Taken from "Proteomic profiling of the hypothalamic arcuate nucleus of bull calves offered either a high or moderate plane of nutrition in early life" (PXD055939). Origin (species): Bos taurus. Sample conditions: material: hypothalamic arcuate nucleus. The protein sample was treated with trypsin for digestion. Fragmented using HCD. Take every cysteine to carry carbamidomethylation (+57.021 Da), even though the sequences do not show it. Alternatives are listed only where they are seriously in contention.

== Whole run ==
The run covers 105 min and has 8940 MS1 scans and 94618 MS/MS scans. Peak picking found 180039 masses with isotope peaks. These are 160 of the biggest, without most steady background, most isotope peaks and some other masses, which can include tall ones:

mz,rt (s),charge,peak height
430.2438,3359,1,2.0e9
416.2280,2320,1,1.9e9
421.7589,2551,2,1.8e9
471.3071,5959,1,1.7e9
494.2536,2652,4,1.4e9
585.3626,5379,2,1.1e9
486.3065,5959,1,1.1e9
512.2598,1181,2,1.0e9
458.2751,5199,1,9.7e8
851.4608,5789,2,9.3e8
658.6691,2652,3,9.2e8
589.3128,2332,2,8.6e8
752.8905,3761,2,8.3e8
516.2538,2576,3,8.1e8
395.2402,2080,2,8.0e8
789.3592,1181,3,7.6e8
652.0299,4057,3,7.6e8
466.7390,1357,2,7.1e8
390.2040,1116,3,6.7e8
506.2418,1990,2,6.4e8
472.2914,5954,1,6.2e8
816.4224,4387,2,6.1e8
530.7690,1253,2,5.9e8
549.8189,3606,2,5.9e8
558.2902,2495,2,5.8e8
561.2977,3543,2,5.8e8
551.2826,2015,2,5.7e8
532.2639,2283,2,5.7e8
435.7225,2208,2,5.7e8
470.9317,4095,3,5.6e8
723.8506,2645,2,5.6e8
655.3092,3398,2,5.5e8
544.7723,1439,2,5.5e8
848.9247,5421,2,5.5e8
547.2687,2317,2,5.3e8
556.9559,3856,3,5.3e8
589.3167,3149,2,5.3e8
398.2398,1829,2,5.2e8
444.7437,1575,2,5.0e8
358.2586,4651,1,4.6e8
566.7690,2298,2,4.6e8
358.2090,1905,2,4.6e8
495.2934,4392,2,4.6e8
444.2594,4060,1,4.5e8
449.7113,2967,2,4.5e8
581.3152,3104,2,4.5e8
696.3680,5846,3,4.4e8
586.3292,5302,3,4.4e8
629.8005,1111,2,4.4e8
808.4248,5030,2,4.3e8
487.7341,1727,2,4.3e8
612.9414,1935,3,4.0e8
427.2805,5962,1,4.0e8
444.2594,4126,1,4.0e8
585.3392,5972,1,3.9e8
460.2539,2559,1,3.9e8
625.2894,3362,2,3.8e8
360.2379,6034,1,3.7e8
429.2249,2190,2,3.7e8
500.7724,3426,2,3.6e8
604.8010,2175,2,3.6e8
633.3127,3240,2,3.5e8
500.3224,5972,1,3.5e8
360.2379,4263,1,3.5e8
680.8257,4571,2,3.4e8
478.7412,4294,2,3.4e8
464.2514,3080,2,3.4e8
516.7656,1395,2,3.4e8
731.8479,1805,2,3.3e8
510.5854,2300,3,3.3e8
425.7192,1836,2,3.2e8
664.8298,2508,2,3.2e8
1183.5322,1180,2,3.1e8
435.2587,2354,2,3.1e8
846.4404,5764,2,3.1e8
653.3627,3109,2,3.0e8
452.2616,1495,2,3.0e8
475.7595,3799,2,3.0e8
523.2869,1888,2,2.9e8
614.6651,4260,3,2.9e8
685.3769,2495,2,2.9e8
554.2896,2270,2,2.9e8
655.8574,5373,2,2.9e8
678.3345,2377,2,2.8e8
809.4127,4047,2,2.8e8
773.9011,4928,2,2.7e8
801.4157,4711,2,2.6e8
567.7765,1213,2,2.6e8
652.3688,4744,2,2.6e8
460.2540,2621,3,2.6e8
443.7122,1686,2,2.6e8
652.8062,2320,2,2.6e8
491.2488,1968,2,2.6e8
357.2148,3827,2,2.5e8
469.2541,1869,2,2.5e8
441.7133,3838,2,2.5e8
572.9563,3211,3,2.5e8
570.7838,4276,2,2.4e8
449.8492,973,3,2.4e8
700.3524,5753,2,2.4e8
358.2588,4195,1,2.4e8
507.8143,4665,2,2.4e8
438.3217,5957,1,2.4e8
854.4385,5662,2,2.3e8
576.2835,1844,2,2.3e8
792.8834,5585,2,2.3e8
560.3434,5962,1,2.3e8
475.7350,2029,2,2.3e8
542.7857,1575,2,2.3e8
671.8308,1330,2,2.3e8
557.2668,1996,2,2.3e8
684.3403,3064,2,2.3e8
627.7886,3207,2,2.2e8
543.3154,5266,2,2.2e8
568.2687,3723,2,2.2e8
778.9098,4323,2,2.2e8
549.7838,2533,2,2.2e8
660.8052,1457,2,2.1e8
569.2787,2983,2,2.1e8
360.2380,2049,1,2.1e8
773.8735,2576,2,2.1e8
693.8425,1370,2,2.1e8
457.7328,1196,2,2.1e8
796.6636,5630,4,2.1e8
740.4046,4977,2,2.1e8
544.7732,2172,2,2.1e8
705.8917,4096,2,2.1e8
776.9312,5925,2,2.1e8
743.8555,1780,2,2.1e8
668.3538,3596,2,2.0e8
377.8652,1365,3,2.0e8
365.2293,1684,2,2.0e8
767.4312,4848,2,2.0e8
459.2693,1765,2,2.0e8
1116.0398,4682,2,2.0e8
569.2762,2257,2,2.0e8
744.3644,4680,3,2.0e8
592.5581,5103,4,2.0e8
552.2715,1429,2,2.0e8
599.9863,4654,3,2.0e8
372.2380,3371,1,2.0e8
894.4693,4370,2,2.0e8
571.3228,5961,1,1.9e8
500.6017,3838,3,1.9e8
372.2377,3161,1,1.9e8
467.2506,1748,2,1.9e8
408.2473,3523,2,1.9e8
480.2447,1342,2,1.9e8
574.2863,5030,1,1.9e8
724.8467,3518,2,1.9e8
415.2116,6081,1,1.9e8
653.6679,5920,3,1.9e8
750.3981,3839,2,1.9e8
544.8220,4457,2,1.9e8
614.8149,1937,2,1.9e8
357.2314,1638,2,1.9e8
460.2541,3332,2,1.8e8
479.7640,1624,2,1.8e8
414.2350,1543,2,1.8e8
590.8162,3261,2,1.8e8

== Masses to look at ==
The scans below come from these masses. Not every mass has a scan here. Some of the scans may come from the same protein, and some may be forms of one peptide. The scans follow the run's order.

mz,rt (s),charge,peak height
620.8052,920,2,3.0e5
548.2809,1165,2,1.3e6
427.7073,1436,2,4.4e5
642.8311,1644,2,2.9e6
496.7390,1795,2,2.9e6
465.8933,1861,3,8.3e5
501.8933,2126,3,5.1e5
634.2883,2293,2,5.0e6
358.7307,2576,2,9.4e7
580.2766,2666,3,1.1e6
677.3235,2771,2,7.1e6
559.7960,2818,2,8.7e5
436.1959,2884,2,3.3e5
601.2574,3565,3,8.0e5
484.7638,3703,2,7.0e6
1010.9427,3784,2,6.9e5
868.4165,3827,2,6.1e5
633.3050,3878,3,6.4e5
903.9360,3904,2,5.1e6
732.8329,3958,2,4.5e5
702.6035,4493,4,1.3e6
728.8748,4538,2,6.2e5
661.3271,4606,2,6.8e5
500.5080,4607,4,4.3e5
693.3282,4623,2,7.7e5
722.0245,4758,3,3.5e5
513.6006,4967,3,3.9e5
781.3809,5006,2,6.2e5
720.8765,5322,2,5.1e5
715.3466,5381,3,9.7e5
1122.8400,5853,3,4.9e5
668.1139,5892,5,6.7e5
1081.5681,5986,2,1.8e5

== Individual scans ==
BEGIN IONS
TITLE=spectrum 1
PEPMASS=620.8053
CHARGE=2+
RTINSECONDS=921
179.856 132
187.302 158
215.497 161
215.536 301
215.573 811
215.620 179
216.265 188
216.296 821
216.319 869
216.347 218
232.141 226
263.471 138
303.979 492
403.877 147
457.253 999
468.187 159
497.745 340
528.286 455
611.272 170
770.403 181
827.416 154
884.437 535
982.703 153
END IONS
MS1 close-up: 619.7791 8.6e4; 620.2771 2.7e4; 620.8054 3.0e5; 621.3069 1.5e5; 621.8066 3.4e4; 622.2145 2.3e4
Sequences that fit:
- LDQGGNQAPQGR, probability 99%
Protein: Urea transporter 1 (SLC14A1, Q5QF96)
Fragment annotation: 232.141 = y2, 457.253 = y4, 528.286 = y5, 770.403 = y7, 827.416 = y8, 884.437 = y9

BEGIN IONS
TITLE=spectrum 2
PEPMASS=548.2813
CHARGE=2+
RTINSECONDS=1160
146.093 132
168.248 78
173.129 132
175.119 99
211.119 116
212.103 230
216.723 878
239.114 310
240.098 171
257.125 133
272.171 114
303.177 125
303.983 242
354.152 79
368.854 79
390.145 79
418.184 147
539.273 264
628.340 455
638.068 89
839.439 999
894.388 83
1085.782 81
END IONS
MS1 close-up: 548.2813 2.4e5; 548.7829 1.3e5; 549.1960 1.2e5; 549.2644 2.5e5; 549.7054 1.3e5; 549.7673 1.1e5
Sequences that fit:
- QQPNPVEQR, probability 99%
Protein: Myotubularin (MTM1, A6QLT4)
Fragment annotation: 175.119 = y1, 212.103 = int PN, 239.114 = b2-H2O, 240.098 = b2-NH3, 257.125 = b2, 303.177 = y2, 539.273 = p-H2O++, 628.340 = y5, 839.439 = y7

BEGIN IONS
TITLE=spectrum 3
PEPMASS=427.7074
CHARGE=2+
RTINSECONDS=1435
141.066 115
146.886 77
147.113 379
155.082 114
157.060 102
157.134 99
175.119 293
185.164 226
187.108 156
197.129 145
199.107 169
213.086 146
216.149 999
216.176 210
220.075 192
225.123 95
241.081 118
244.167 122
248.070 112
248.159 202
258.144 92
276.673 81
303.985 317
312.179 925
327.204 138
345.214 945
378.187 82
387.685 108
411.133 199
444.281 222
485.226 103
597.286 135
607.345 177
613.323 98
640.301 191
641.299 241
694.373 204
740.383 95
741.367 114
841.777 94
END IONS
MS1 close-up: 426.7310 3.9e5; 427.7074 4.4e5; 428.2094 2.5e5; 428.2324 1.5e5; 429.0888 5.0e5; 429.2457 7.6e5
Sequences that fit:
- CSYVPTK, probability 99%
Protein: Filamin C (FLNC, A0A3Q1LV98)
Fragment annotation: 147.113 = y1, 220.075 = a2, 248.070 = b2, 248.159 = y2, 327.204 = y3-H2O, 345.214 = y3, 411.133 = b3, 444.281 = y4, 607.345 = y5, 694.373 = y6

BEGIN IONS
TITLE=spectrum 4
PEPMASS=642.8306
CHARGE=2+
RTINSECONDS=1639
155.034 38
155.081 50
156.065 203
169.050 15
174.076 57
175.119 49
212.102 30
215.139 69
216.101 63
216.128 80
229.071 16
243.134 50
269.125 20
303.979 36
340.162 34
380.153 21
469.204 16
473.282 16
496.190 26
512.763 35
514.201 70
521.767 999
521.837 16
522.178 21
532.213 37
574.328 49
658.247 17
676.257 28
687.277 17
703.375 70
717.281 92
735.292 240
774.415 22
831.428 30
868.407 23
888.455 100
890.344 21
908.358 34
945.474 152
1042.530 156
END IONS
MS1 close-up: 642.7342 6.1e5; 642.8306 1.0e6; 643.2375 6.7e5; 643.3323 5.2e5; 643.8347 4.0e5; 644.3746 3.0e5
Sequences that fit:
- LEPGGGAETQAVR, probability 99%
Protein: Filamin C (FLNC, A0A3Q1LV98)
Fragment annotation: 155.081 = int PG, 175.119 = y1, 212.102 = int PGG, 215.139 = a2, 243.134 = b2, 269.125 = int PGGG, 340.162 = int PGGGA, 469.204 = int PGGGAE, 473.282 = y4, 512.763 = y11-H2O++, 521.767 = y11++, 574.328 = y5, 703.375 = y6, 774.415 = y7, 831.428 = y8, 888.455 = y9, 945.474 = y10, 1042.530 = y11

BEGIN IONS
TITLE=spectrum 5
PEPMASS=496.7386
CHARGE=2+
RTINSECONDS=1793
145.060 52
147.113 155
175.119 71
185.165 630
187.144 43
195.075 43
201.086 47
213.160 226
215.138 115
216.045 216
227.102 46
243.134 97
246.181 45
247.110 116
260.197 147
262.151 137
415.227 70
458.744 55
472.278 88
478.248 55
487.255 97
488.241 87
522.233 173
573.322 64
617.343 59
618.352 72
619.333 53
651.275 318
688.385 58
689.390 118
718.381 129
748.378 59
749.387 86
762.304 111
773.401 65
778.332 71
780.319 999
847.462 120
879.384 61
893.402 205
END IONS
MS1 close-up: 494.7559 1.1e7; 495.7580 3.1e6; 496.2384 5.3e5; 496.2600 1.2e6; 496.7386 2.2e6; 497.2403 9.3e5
Sequences that fit:
- VLEEMESR, probability 95%
Protein: Protein lin-7 homolog C (LIN7C, Q0P5F3)
Fragment annotation: 175.119 = y1, 185.165 = a2, 213.160 = b2, 215.138 = int LE-CO, 243.134 = int LE, 262.151 = y2, 522.233 = y4, 651.275 = y5, 762.304 = y6-H2O, 780.319 = y6, 893.402 = y7

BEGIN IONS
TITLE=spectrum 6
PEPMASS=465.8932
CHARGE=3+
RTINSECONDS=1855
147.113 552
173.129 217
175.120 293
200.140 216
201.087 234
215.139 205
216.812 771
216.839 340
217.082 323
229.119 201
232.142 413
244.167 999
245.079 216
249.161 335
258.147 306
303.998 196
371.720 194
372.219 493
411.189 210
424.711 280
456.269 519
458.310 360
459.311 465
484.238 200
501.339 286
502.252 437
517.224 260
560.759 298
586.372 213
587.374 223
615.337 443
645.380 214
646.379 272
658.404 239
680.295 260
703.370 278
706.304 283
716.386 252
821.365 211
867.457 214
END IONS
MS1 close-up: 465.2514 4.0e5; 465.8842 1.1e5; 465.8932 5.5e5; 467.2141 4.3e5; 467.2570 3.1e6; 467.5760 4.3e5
Sequences that fit:
- KDEGSYTLEEPK, probability 99%
Protein: Syndecan (SDC3, A0AAA9SMH7)
Fragment annotation: 147.113 = y1, 244.167 = y2, 484.238 = y4-H2O, 502.252 = y4, 517.224 = b5, 615.337 = y5, 680.295 = b6, 716.386 = y6

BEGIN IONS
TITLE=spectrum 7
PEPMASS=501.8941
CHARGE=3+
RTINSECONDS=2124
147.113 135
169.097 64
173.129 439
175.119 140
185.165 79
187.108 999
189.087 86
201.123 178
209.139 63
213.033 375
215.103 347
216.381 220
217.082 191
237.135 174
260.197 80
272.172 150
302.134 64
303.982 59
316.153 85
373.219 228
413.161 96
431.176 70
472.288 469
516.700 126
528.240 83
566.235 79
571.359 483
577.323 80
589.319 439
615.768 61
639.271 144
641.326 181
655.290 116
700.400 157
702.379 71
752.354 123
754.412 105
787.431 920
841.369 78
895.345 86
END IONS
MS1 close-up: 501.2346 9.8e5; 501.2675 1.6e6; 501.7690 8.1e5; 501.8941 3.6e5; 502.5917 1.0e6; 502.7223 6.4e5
Sequences that fit:
- SSVVVHCSDGWDR, probability 90%
Protein: Myotubularin (MTM1, A6QLT4)
Fragment annotation: 175.119 = y1, 516.700 = y8++, 566.235 = y9++, 615.768 = y10++, 895.345 = y7
Apparently also in the isolation window: DVSEVVTPR (2+), giving 215.103 = b2, 272.172 = y2, 302.134 = b3, 373.219 = y3, 431.176 = b4, 472.288 = y4, 571.359 = y5, 700.400 = y6, 787.431 = y7

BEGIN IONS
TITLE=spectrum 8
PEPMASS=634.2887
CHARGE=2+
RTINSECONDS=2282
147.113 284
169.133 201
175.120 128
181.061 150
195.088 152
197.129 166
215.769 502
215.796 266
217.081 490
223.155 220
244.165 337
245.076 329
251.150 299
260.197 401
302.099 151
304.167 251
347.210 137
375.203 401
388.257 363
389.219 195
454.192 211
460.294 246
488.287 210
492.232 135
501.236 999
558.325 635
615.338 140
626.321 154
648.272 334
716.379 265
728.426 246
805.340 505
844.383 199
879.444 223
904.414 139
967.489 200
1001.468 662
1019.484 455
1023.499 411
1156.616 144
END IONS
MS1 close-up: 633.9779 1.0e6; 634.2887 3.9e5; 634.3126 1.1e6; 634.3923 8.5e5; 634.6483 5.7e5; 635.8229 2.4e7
Compared with scan 6, the neutral mass is about 128.09 Da lighter. The peaks in common include that scan's y1, y2, y5 and y6.
Sequences that fit:
- DEGSYTLEEPK, probability 99%
Protein: Syndecan (SDC3, A0AAA9SMH7)
Fragment annotation: 147.113 = y1, 217.081 = a2, 244.165 = y2, 245.076 = b2, 302.099 = b3, 615.338 = y5, 716.379 = y6, 879.444 = y7, 1023.499 = y9

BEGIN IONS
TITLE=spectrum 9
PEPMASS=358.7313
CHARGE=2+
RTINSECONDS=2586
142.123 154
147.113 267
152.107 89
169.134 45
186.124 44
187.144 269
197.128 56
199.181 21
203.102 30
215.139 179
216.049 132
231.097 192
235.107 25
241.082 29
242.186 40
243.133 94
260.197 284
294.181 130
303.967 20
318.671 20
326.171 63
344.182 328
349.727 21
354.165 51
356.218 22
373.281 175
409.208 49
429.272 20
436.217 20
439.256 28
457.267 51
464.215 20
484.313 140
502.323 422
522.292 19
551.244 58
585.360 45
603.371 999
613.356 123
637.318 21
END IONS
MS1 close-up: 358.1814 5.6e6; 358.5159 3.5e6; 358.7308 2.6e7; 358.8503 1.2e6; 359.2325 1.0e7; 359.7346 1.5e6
Sequences that fit: no confident match
Several fragments fit a peptide of similar m/z: SGKYDLDFK (3+), giving 147.113 = y1, 294.181 = y2, 409.208 = y3, 436.217 = b4, 522.292 = y4, 551.244 = b5, 637.318 = y5

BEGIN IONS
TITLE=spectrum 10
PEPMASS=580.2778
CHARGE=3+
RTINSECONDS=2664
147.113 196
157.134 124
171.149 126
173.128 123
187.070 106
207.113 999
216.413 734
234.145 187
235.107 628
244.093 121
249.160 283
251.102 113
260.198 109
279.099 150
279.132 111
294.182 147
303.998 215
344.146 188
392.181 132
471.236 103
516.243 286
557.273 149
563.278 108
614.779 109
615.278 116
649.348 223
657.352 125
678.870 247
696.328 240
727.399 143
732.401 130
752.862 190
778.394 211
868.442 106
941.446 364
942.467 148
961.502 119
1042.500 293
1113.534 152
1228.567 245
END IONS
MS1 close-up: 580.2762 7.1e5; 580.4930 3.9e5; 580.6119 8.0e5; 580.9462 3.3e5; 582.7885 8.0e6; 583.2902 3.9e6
Sequences that fit: unassigned

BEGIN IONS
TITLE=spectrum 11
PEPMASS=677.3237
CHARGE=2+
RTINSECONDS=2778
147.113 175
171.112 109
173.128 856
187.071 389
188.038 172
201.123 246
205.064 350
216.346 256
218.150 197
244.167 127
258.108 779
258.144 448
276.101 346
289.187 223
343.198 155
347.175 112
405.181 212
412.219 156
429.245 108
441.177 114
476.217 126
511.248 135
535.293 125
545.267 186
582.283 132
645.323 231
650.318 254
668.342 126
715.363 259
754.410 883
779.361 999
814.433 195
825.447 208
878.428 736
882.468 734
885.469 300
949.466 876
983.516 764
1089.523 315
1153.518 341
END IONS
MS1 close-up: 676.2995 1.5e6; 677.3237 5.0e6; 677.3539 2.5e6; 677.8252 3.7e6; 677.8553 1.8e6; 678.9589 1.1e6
Sequences that fit:
- SLGM[Oxidation]AVEDM[Oxidation]VAAK, probability 99%
Protein: Ketimine reductase mu-crystallin (CRYM, Q2KHX6)
Fragment annotation: 147.113 = y1, 171.112 = int LG, 173.128 = a2, 201.123 = b2, 205.064 = int GM[Oxidation], 218.150 = y2, 258.144 = b3, 276.101 = int GM[Oxidation]A, 289.187 = y3, 405.181 = b4, 412.219 = b5-CH4SO, 476.217 = b5, 535.293 = y5, 645.323 = p-CH4SO++, 650.318 = y6, 715.363 = y7-CH4SO, 779.361 = y7, 814.433 = y8-CH4SO, 878.428 = y8, 885.469 = y9-CH4SO, 949.466 = y9, 1089.523 = y11-CH4SO, 1153.518 = y11
Apparently also in the isolation window: GEALTGAPLDNAPK (2+), giving 187.071 = b2, 244.167 = y2, 258.108 = b3, 429.245 = y4, 754.410 = y7, 825.447 = y8, 882.468 = y9, 983.516 = y10

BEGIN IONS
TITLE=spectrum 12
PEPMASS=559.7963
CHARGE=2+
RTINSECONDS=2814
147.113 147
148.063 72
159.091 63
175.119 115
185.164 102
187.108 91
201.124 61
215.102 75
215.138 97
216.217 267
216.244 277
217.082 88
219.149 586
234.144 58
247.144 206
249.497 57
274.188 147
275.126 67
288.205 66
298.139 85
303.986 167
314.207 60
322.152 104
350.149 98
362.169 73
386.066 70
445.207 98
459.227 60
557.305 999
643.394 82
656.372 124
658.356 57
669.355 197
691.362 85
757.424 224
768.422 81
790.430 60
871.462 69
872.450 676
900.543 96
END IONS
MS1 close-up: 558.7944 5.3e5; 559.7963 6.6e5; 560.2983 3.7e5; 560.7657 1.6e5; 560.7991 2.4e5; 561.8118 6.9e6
Sequences that fit:
- FVN[Deamidated]TVPGEVR, probability 99%
Protein: Ketimine reductase mu-crystallin (CRYM, Q2KHX6)
Fragment annotation: 175.119 = y1, 187.108 = int VN[Deamidated]-CO, 201.124 = int TV, 215.102 = int VN[Deamidated], 217.082 = int N[Deamidated]T, 219.149 = a2, 247.144 = b2, 274.188 = y2, 362.169 = b3, 445.207 = b4-H2O, 557.305 = y5, 656.372 = y6, 757.424 = y7, 872.450 = y8

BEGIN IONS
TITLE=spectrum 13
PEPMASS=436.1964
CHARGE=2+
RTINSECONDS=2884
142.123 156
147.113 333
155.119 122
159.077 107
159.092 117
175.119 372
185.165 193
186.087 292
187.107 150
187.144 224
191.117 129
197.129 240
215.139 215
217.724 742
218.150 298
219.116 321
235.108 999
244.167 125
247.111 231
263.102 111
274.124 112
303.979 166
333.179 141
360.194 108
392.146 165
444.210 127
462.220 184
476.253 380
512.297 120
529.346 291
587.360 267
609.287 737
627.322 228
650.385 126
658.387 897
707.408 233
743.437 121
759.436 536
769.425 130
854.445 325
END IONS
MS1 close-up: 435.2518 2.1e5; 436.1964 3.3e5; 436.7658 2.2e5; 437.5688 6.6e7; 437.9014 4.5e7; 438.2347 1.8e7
Sequences that fit:
- DFFEDAK, probability 99%
Protein: Collectin-12 (COLEC12, A6QP79)
Fragment annotation: 147.113 = y1, 218.150 = y2, 235.108 = a2, 263.102 = b2, 333.179 = y3, 392.146 = int FED, 444.210 = y4-H2O, 462.220 = y4, 609.287 = y5

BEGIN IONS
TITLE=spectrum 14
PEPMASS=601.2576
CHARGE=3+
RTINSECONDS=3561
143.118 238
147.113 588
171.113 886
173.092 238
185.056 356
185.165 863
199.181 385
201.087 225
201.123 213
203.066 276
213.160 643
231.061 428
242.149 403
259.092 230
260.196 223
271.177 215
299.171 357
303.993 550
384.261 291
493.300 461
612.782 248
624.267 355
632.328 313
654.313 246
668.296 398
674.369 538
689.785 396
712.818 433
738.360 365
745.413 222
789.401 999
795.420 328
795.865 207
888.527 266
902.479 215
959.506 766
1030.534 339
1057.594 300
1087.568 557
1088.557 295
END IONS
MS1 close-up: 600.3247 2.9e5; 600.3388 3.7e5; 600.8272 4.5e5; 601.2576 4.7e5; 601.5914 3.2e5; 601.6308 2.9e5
Sequences that fit:
- DDFAEEEEVHSFGYK, probability 90%
Protein: Collectin-12 (COLEC12, A6QP79)
Fragment annotation: 147.113 = y1, 203.066 = a2, 231.061 = b2, 612.782 = y10++, 668.296 = y11-H2O++, 712.818 = y12++, 738.360 = y6

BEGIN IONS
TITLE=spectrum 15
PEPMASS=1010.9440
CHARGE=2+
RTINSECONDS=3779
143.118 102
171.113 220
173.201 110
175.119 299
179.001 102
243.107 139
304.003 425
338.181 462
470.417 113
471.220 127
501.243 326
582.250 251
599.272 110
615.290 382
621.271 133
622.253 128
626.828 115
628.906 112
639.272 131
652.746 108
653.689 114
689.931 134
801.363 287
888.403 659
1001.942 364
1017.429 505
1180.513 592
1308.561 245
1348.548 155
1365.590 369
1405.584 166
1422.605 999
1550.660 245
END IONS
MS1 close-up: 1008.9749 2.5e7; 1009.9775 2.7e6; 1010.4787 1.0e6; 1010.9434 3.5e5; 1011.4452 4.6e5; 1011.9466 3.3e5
Sequences that fit:
- GLADNQGGQYESWNYYR, probability 99%
Protein: DnaJ homolog subfamily C member 10 (DNAJC10, F1N151)
Fragment annotation: 143.118 = a2, 171.113 = b2, 175.119 = y1, 243.107 = int NQ, 338.181 = y2, 471.220 = b5, 501.243 = y3, 582.250 = b6-NH3, 599.272 = b6, 615.290 = y4, 639.272 = b7-NH3, 801.363 = y5, 888.403 = y6, 1001.942 = p-H2O++, 1017.429 = y7, 1180.513 = y8, 1308.561 = y9, 1348.548 = y10-NH3, 1365.590 = y10, 1405.584 = y11-NH3, 1422.605 = y11, 1550.660 = y12

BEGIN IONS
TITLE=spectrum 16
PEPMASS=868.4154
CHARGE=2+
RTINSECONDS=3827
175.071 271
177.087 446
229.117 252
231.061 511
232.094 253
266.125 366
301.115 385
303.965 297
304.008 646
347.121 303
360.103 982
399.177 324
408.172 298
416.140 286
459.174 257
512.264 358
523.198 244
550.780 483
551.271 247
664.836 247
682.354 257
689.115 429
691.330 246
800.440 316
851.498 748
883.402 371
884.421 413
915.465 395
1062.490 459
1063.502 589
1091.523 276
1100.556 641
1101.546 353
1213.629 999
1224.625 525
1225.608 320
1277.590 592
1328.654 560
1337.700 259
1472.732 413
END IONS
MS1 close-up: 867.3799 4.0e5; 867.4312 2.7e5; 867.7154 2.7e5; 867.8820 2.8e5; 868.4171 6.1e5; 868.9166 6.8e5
Sequences that fit:
- GAHPGPGLLDNAIDSGSSA, probability 90%
Protein: Syndecan (SDC3, A0AAA9SMH7)
Fragment annotation: 177.087 = y2, 232.094 = int SGS, 266.125 = b3, 301.115 = int DNA, 347.121 = int DSGS, 408.172 = y5, 523.198 = y6, 550.780 = b12++, 664.836 = b14++, 800.440 = b9, 915.465 = b10, 1100.556 = b12, 1213.629 = b13, 1328.654 = b14, 1472.732 = b16

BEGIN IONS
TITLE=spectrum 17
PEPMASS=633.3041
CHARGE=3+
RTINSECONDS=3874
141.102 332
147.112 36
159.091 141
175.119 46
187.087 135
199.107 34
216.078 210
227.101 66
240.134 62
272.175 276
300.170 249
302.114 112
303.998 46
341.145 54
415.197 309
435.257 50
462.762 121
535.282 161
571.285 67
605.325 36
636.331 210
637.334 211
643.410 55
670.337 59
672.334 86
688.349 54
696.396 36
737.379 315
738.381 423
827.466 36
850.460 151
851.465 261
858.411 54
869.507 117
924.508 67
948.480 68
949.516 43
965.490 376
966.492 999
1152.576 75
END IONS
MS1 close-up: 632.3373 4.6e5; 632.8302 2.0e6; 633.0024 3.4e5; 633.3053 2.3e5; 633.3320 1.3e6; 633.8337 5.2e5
Sequences that fit:
- EKPQEEPTTWTGYFGK, probability 90%
Protein: WD repeat domain phosphoinositide-interacting protein 2 (WIPI2, A0AAA9T7B5)
Fragment annotation: 147.112 = y1, 159.091 = Imm-W, 240.134 = b2-H2O, 571.285 = y5, 672.334 = y6, 858.411 = y7

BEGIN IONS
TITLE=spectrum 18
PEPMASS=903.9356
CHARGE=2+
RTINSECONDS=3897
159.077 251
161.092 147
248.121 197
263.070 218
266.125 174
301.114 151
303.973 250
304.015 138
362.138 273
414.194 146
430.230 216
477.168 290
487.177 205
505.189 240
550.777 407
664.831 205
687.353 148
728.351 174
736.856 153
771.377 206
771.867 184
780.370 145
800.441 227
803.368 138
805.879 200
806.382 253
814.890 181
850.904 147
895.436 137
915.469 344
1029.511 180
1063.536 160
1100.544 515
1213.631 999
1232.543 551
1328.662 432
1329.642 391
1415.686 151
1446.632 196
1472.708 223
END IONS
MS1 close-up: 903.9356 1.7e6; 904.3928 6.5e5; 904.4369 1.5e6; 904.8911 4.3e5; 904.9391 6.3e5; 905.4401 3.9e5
Against scan 16, the neutral mass is about 71.04 Da heavier. Shared peaks include that scan's b9, b10, b12, b12++, b13, b14, b14++ and b16. Moved by the same mass: that scan's y2 to 248.121 (y3 here).
Sequences that fit:
- GAHPGPGLLDNAIDSGSSAA, probability 99%
Protein: Syndecan (SDC3, A0AAA9SMH7)
Fragment annotation: 159.077 = int SA, 161.092 = y2, 248.121 = y3, 266.125 = b3, 301.114 = int DNA, 550.777 = b12++, 664.831 = b14++, 687.353 = b8, 728.351 = b16-NH3++, 736.856 = b16++, 771.377 = b17-H2O++, 771.867 = b17-NH3++, 780.370 = b17++, 800.441 = b9, 814.890 = b18-H2O++, 850.904 = b19-NH3++, 915.469 = b10, 1029.511 = b11, 1100.544 = b12, 1213.631 = b13, 1328.662 = b14, 1415.686 = b15, 1472.708 = b16

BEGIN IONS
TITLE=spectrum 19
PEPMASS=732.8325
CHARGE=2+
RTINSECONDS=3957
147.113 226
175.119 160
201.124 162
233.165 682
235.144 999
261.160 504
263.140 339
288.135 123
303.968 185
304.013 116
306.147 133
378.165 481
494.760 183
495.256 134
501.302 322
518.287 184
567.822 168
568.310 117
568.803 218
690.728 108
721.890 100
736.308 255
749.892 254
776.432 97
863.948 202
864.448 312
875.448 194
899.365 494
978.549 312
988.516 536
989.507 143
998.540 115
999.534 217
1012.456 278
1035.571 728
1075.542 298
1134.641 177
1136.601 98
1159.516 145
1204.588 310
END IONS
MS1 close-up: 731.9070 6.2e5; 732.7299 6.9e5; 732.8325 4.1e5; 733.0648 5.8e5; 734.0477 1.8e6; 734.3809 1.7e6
Sequences that fit:
- FGTFLYNCESAR, probability 90%
Protein: Myotubularin (MTM1, A6QLT4)
Fragment annotation: 175.119 = y1, 288.135 = b3-H2O, 306.147 = b3, 736.308 = y6, 899.365 = y7, 1012.456 = y8, 1159.516 = y9
Apparently also in the isolation window: FLESPDFQPSVAK (2+), giving 147.113 = y1, 261.160 = b2, 501.302 = y5, 776.432 = y7, 988.516 = y9, 1075.542 = y10, 1204.588 = y11

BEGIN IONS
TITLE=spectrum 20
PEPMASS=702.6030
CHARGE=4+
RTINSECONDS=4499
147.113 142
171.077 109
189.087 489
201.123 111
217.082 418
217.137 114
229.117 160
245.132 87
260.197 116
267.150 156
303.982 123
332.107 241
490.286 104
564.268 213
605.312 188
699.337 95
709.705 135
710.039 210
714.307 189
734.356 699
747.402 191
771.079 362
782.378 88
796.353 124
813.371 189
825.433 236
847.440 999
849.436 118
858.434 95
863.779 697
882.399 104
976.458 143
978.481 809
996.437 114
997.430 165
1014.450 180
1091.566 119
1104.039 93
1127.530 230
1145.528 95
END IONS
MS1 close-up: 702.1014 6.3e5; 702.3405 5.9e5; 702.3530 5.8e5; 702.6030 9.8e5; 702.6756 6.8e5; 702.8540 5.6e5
Sequences that fit:
- SEDYALPSYVDRRDYPLPDVAHVK selected as M+2, probability 50%
Protein: Cytochrome c oxidase subunit 4 isoform 1, mitochondrial (COX4I1, P00423), if the peptide is right
Fragment annotation: 147.113 = y1, 189.087 = a2, 217.082 = b2, 332.107 = b3, 709.705 = y18+++, 710.039 = y18+++ isotope, 747.402 = y19+++, 771.079 = y20+++, 825.433 = y21+++, 863.779 = y22+++

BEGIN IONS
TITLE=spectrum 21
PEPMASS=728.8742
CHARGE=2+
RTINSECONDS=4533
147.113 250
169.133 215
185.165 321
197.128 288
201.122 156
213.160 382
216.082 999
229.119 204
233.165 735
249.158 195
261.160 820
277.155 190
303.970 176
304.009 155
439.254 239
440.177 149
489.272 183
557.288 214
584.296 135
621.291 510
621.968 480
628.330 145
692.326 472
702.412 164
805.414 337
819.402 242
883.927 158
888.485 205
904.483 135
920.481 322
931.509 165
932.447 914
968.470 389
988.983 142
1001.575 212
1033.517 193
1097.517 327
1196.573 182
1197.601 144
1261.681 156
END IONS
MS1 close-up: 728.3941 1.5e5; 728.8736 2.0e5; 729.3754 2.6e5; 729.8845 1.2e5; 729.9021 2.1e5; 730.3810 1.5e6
Sequences that fit:
- FLVEYIAPM[Oxidation]TEK, probability 99%
Protein: Procollagen-lysine,2-oxoglutarate 5-dioxygenase 1 (PLOD1, O77588)
Fragment annotation: 147.113 = y1, 233.165 = a2, 261.160 = b2, 489.272 = b4, 557.288 = y5-CH4SO, 621.291 = y5, 628.330 = y6-CH4SO, 692.326 = y6, 805.414 = y7, 904.483 = y8-CH4SO, 968.470 = y8, 1033.517 = y9-CH4SO, 1097.517 = y9, 1196.573 = y10

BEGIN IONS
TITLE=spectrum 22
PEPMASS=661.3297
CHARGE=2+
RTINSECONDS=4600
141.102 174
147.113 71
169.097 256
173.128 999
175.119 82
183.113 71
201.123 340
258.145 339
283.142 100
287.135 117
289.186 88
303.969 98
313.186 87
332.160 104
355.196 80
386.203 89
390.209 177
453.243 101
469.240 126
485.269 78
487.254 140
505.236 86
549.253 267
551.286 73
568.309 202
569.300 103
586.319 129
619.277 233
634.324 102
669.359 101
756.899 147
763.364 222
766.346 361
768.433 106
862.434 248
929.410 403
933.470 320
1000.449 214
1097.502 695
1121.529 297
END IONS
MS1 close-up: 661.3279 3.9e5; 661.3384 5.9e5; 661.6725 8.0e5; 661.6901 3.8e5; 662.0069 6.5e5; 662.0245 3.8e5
Compared with scan 11, this peptide measures about 31.99 Da lighter. Shared peaks include scan 11's b2, b3, y1 and y3. Shifted by that mass: scan 11's y11 to 1121.529.
Sequences that fit:
- SLGMAVEDMVAAK, probability 99%
Protein: Ketimine reductase mu-crystallin (CRYM, Q2KHX6)
Fragment annotation: 147.113 = y1, 173.128 = a2, 183.113 = b2-H2O, 201.123 = b2, 258.145 = b3, 289.186 = y3, 634.324 = y6, 763.364 = y7, 862.434 = y8, 933.470 = y9, 1121.529 = y11

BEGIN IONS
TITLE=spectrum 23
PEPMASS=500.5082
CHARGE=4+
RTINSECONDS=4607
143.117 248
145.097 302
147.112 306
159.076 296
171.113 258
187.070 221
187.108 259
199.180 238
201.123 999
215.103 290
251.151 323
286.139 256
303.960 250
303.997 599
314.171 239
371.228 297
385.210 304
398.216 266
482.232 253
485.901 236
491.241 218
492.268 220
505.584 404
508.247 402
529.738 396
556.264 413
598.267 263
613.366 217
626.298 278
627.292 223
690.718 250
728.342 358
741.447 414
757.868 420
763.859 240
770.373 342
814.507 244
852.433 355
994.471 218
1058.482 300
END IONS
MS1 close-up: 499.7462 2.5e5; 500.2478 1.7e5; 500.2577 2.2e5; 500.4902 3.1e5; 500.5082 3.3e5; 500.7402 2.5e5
Sequences that fit:
- VDVAVPDVDVHGPDWHLK selected as M+1, probability 90%
Protein: AHNAK nucleoprotein (AHNAK, A0A3Q1NE82)
Fragment annotation: 147.112 = y1, 187.108 = a2, 215.103 = b2, 286.139 = int DVA, 314.171 = b3, 385.210 = b4, 398.216 = y6++, 505.584 = y13+++, 757.868 = y13++, 852.433 = y7

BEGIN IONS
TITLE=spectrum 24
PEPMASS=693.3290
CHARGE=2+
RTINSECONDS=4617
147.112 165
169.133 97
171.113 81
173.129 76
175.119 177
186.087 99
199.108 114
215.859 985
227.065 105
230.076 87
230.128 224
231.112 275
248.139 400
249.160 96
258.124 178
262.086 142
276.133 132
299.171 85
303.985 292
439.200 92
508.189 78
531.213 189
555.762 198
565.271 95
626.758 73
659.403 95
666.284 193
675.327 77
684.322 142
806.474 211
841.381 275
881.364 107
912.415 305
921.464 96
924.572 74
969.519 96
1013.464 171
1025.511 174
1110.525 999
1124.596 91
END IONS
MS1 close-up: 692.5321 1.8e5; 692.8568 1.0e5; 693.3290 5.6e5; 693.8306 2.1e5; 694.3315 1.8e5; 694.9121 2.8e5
Sequences that fit:
- QFPTAFEFNER, probability 99%
Protein: Myotubularin (MTM1, A6QLT4)
Fragment annotation: 171.113 = int PT-CO, 175.119 = y1, 199.108 = int PT, 248.139 = a2, 258.124 = b2-H2O, 276.133 = b2, 555.762 = y9++, 565.271 = y4, 684.322 = p-H2O++, 841.381 = y6, 912.415 = y7, 1013.464 = y8, 1110.525 = y9

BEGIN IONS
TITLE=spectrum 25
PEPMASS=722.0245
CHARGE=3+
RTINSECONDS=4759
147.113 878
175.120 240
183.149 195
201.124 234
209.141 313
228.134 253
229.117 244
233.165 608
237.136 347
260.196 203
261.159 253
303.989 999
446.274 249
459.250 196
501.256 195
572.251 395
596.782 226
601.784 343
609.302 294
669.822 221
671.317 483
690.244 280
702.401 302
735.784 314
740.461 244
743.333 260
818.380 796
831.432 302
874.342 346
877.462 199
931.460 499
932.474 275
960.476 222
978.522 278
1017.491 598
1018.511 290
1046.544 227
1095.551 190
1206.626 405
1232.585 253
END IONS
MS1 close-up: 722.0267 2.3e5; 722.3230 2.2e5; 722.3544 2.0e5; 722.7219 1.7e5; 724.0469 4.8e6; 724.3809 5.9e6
Sequences that fit:
- M[Oxidation]SSHLVFINTGEEQQWIK selected as M+1, probability 99%
Protein: Collectin-12 (COLEC12, A6QP79)
Fragment annotation: 147.113 = y1, 260.196 = y2, 446.274 = y3, 572.251 = b5, 671.317 = b6, 702.401 = y5, 818.380 = b7, 831.432 = y6, 931.460 = b8, 960.476 = y7, 1017.491 = y8, 1232.585 = y10

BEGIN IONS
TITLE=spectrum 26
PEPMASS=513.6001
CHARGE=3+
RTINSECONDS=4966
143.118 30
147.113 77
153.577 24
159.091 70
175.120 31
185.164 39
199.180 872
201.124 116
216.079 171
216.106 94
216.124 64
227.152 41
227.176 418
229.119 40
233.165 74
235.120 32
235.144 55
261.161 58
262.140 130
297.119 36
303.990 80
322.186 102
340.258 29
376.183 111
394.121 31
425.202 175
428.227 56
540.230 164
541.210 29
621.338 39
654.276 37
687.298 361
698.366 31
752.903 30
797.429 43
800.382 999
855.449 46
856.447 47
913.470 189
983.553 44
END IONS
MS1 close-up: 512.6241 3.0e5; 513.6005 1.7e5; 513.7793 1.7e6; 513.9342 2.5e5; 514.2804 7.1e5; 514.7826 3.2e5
Sequences that fit:
- QQGAWLPHIADFR, probability 90%
Protein: COMM domain-containing protein 5 (COMMD5, Q5E9K1)
Fragment annotation: 159.091 = Imm-W, 175.120 = y1, 297.119 = b3-NH3, 322.186 = y2, 428.227 = y7++, 621.338 = y5, 855.449 = y7, 856.447 = y7 isotope

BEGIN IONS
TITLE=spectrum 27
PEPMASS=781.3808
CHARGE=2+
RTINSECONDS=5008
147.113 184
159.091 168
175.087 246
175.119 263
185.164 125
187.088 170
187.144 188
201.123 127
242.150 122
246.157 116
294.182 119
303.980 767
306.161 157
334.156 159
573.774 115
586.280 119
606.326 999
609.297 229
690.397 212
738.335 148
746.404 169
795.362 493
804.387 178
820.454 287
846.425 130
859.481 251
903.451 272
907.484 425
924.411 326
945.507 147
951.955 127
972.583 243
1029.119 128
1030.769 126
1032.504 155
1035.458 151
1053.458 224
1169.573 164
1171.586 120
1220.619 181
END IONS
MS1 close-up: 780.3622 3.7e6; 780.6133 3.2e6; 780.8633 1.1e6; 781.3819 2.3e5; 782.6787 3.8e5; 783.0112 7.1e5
Sequences that fit:
- GSFTDFSTIPSGAFK, probability 45%
- GSFTDFSTLPSGAFK, probability 45%
Protein: LHFPL tetraspan subfamily member 4 protein (LHFPL4, Q17R16)
Fragment annotation (first sequence): 147.113 = y1, 294.182 = y2, 606.326 = y6, 820.454 = y8, 907.484 = y9, 1035.458 = b10-H2O, 1169.573 = y11

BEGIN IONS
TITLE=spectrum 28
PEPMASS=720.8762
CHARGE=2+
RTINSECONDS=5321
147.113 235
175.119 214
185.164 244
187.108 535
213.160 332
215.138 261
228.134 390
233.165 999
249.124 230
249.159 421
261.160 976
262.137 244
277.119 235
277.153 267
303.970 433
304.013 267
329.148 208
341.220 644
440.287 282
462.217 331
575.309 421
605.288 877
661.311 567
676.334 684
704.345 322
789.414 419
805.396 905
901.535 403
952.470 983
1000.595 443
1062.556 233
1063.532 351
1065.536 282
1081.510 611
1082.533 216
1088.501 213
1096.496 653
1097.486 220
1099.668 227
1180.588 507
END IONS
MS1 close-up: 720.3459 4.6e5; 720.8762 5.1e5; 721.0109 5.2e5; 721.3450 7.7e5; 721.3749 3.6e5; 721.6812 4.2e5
Relative to scan 21, this peptide measures about 16.00 Da lighter. The peaks in common include that scan's b2 and y1. Shifted by that mass: that scan's y5 to 605.288, y6 to 676.334, y7 to 789.414, y8 to 952.470, y9 to 1081.510.
Sequences that fit:
- FLVEYIAPMTEK, probability 99%
Protein: Procollagen-lysine,2-oxoglutarate 5-dioxygenase 1 (PLOD1, O77588)
Fragment annotation: 147.113 = y1, 233.165 = a2, 261.160 = b2, 605.288 = y5, 676.334 = y6, 789.414 = y7, 952.470 = y8, 1063.532 = y9-H2O, 1081.510 = y9, 1180.588 = y10
Apparently also in the isolation window: IVQVVTAEAVAVLK (2+), giving 213.160 = b2, 341.220 = b3, 440.287 = b4, 901.535 = y9, 1000.595 = y10, 1099.668 = y11

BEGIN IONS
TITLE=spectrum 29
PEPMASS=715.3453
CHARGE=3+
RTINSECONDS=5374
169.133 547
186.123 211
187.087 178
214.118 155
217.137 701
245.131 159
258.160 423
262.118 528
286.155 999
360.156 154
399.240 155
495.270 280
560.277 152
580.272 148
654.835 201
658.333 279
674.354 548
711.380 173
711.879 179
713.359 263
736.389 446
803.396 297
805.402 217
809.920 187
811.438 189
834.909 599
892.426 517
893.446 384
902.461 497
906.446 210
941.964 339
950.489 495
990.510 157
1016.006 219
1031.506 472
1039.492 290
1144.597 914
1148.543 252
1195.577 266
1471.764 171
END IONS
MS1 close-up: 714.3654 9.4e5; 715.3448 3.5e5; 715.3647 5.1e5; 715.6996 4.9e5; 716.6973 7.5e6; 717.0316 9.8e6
Sequences that fit:
- FNVDGWTVYNPVEEYRR, probability 90%
Protein: Myotubularin (MTM1, A6QLT4)
Fragment annotation: 262.118 = b2, 713.359 = y11++, 834.909 = y13++, 892.426 = y14++, 941.964 = y15++
Apparently also in the isolation window: VWLEVEPEGMLK (2+), giving 286.155 = b2, 399.240 = b3, 674.354 = y6, 803.396 = y7, 902.461 = y8, 1031.506 = y9, 1144.597 = y10

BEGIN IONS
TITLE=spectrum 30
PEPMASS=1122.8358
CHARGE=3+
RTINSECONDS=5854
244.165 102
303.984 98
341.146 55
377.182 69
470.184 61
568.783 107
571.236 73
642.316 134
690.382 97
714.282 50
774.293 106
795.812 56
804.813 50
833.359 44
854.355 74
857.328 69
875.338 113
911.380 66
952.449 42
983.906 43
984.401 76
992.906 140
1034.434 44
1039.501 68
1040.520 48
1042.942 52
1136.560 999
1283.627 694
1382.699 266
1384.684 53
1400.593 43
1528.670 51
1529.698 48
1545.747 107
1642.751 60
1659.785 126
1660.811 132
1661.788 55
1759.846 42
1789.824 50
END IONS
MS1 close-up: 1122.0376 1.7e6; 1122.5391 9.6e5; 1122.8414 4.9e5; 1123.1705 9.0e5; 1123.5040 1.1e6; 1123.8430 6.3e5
Sequences that fit:
- GM[Oxidation]HEM[Oxidation]GVTPDQETYVNYVFPSFDSIESVR, probability 90%
Protein: Leucine-rich PPR motif-containing protein, mitochondrial (LRPPRC, A0AAA9SR44)
Fragment annotation: 341.146 = int PDQ, 377.182 = int YVN, 568.783 = y10++, 571.236 = int PDQET, 642.316 = y11++, 690.382 = y6, 714.282 = b13-H2O++, 774.293 = b7, 795.812 = b14-H2O++, 804.813 = b14++, 854.355 = b15++, 857.328 = b8-H2O, 875.338 = b8, 911.380 = b16++, 952.449 = y16-H2O++, 983.906 = b17-H2O++, 984.401 = b17-NH3++, 992.906 = b17++, 1039.501 = y9, 1136.560 = y10, 1283.627 = y11, 1382.699 = y12, 1545.747 = y13, 1642.751 = y14-NH3, 1659.785 = y14

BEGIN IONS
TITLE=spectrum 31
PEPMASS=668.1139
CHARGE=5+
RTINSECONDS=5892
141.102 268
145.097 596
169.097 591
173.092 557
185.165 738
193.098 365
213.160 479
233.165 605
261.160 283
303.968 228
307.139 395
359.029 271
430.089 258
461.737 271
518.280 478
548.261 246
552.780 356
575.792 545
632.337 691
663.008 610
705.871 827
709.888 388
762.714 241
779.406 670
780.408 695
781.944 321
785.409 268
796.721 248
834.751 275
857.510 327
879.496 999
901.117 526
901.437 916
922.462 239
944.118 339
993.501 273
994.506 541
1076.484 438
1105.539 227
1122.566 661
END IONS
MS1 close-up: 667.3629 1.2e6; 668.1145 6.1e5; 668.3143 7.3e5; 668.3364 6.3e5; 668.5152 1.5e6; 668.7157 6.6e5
Sequences that fit:
- ATGGGYESDDVYHNAELFFLDIHNIHVM[Oxidation]R, probability 90%
Protein: Myotubularin (MTM1, A6QLT4)
Fragment annotation: 145.097 = a2, 173.092 = b2, 461.737 = y7++, 518.280 = y8++, 575.792 = y9++, 632.337 = y10++, 705.871 = y11++, 779.406 = y12++, 785.409 = y6, 922.462 = y7, 944.118 = y23+++

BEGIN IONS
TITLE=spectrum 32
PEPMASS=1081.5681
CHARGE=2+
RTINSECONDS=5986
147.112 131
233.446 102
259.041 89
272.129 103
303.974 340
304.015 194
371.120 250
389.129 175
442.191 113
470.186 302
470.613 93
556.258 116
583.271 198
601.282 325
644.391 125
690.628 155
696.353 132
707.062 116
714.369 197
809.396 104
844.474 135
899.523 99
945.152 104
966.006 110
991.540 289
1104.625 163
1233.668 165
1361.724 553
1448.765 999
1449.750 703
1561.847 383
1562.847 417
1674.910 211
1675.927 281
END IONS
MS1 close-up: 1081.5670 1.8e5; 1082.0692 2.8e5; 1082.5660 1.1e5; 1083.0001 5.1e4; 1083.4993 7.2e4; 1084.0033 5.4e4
Sequences that fit:
- ESGDVLLSGAEIFAELGEVVK, probability 99%
Protein: Ketimine reductase mu-crystallin (CRYM, Q2KHX6)
Fragment annotation: 147.112 = y1, 371.120 = b4-H2O, 389.129 = b4, 470.186 = b5-H2O, 583.271 = b6-H2O, 601.282 = b6, 644.391 = y6, 696.353 = b7-H2O, 714.369 = b7, 844.474 = y8, 991.540 = y9, 1104.625 = y10, 1233.668 = y11, 1361.724 = y13, 1448.765 = y14, 1561.847 = y15, 1562.847 = y15 isotope, 1674.910 = y16, 1675.927 = y16 isotope

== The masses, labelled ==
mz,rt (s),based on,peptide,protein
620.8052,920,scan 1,LDQGGNQAPQGR,SLC14A1
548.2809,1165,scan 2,QQPNPVEQR,MTM1
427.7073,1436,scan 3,CSYVPTK,FLNC
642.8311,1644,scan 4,LEPGGGAETQAVR,FLNC
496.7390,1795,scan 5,VLEEMESR,LIN7C
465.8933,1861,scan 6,KDEGSYTLEEPK,SDC3
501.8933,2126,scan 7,SSVVVHCSDGWDR,MTM1
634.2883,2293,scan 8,DEGSYTLEEPK,SDC3
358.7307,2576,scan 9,unknown,-
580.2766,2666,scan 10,unknown,-
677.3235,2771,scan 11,SLGM[Oxidation]AVEDM[Oxidation]VAAK,CRYM
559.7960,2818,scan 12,FVN[Deamidated]TVPGEVR,CRYM
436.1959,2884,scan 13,DFFEDAK,COLEC12
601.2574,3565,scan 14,DDFAEEEEVHSFGYK,COLEC12
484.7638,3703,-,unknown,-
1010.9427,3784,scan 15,GLADNQGGQYESWNYYR,DNAJC10
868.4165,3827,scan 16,GAHPGPGLLDNAIDSGSSA,SDC3
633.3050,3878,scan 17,EKPQEEPTTWTGYFGK,WIPI2
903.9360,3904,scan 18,GAHPGPGLLDNAIDSGSSAA,SDC3
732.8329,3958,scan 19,FGTFLYNCESAR,MTM1
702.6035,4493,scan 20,SEDYALPSYVDRRDYPLPDVAHVK selected as M+2 (only a guess),"COX4I1, if the peptide is right"
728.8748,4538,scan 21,FLVEYIAPM[Oxidation]TEK,PLOD1
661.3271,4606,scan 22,SLGMAVEDMVAAK,CRYM
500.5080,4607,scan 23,VDVAVPDVDVHGPDWHLK selected as M+1,AHNAK
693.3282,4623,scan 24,QFPTAFEFNER,MTM1
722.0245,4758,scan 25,M[Oxidation]SSHLVFINTGEEQQWIK selected as M+1,COLEC12
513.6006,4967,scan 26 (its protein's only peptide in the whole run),QQGAWLPHIADFR,COMMD5 (rests on one peptide)
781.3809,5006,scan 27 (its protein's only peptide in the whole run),GSFTDFSTIPSGAFK (I or L uncertain),LHFPL4 (rests on one peptide)
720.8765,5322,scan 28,FLVEYIAPMTEK,PLOD1
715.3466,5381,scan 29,FNVDGWTVYNPVEEYRR,MTM1
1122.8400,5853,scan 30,GM[Oxidation]HEM[Oxidation]GVTPDQETYVNYVFPSFDSIESVR,LRPPRC
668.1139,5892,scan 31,ATGGGYESDDVYHNAELFFLDIHNIHVM[Oxidation]R,MTM1
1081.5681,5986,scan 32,ESGDVLLSGAEIFAELGEVVK,CRYM

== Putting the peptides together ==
- Scans 2, 7, 19, 24, 29 and 31: 6 peptides of Myotubularin (MTM1, A6QLT4). These scans cover residues 159-175, 290-318, 369-381, 451-461, 475-486 and 548-556 of its 603 residues.
- Scans 3 and 4: 2 peptides of Filamin C (FLNC, A0A3Q1LV98). These scans cover residues 729-735 and 1016-1028 of its 2720 residues.
- Scans 6, 8, 16 and 18: 4 peptides of Syndecan (SDC3, A0AAA9SMH7). These scans cover residues 514-533 and 575-586 of its 603 residues.
- Scans 11, 12, 22 and 32: 3 peptides of Ketimine reductase mu-crystallin (CRYM, Q2KHX6). These scans cover residues 177-186, 257-277 and 292-304 of its 314 residues.
- Scans 13, 14 and 25: 3 peptides of Collectin-12 (COLEC12, A6QP79). These scans cover residues 3-17, 626-632 and 638-655 of its 742 residues.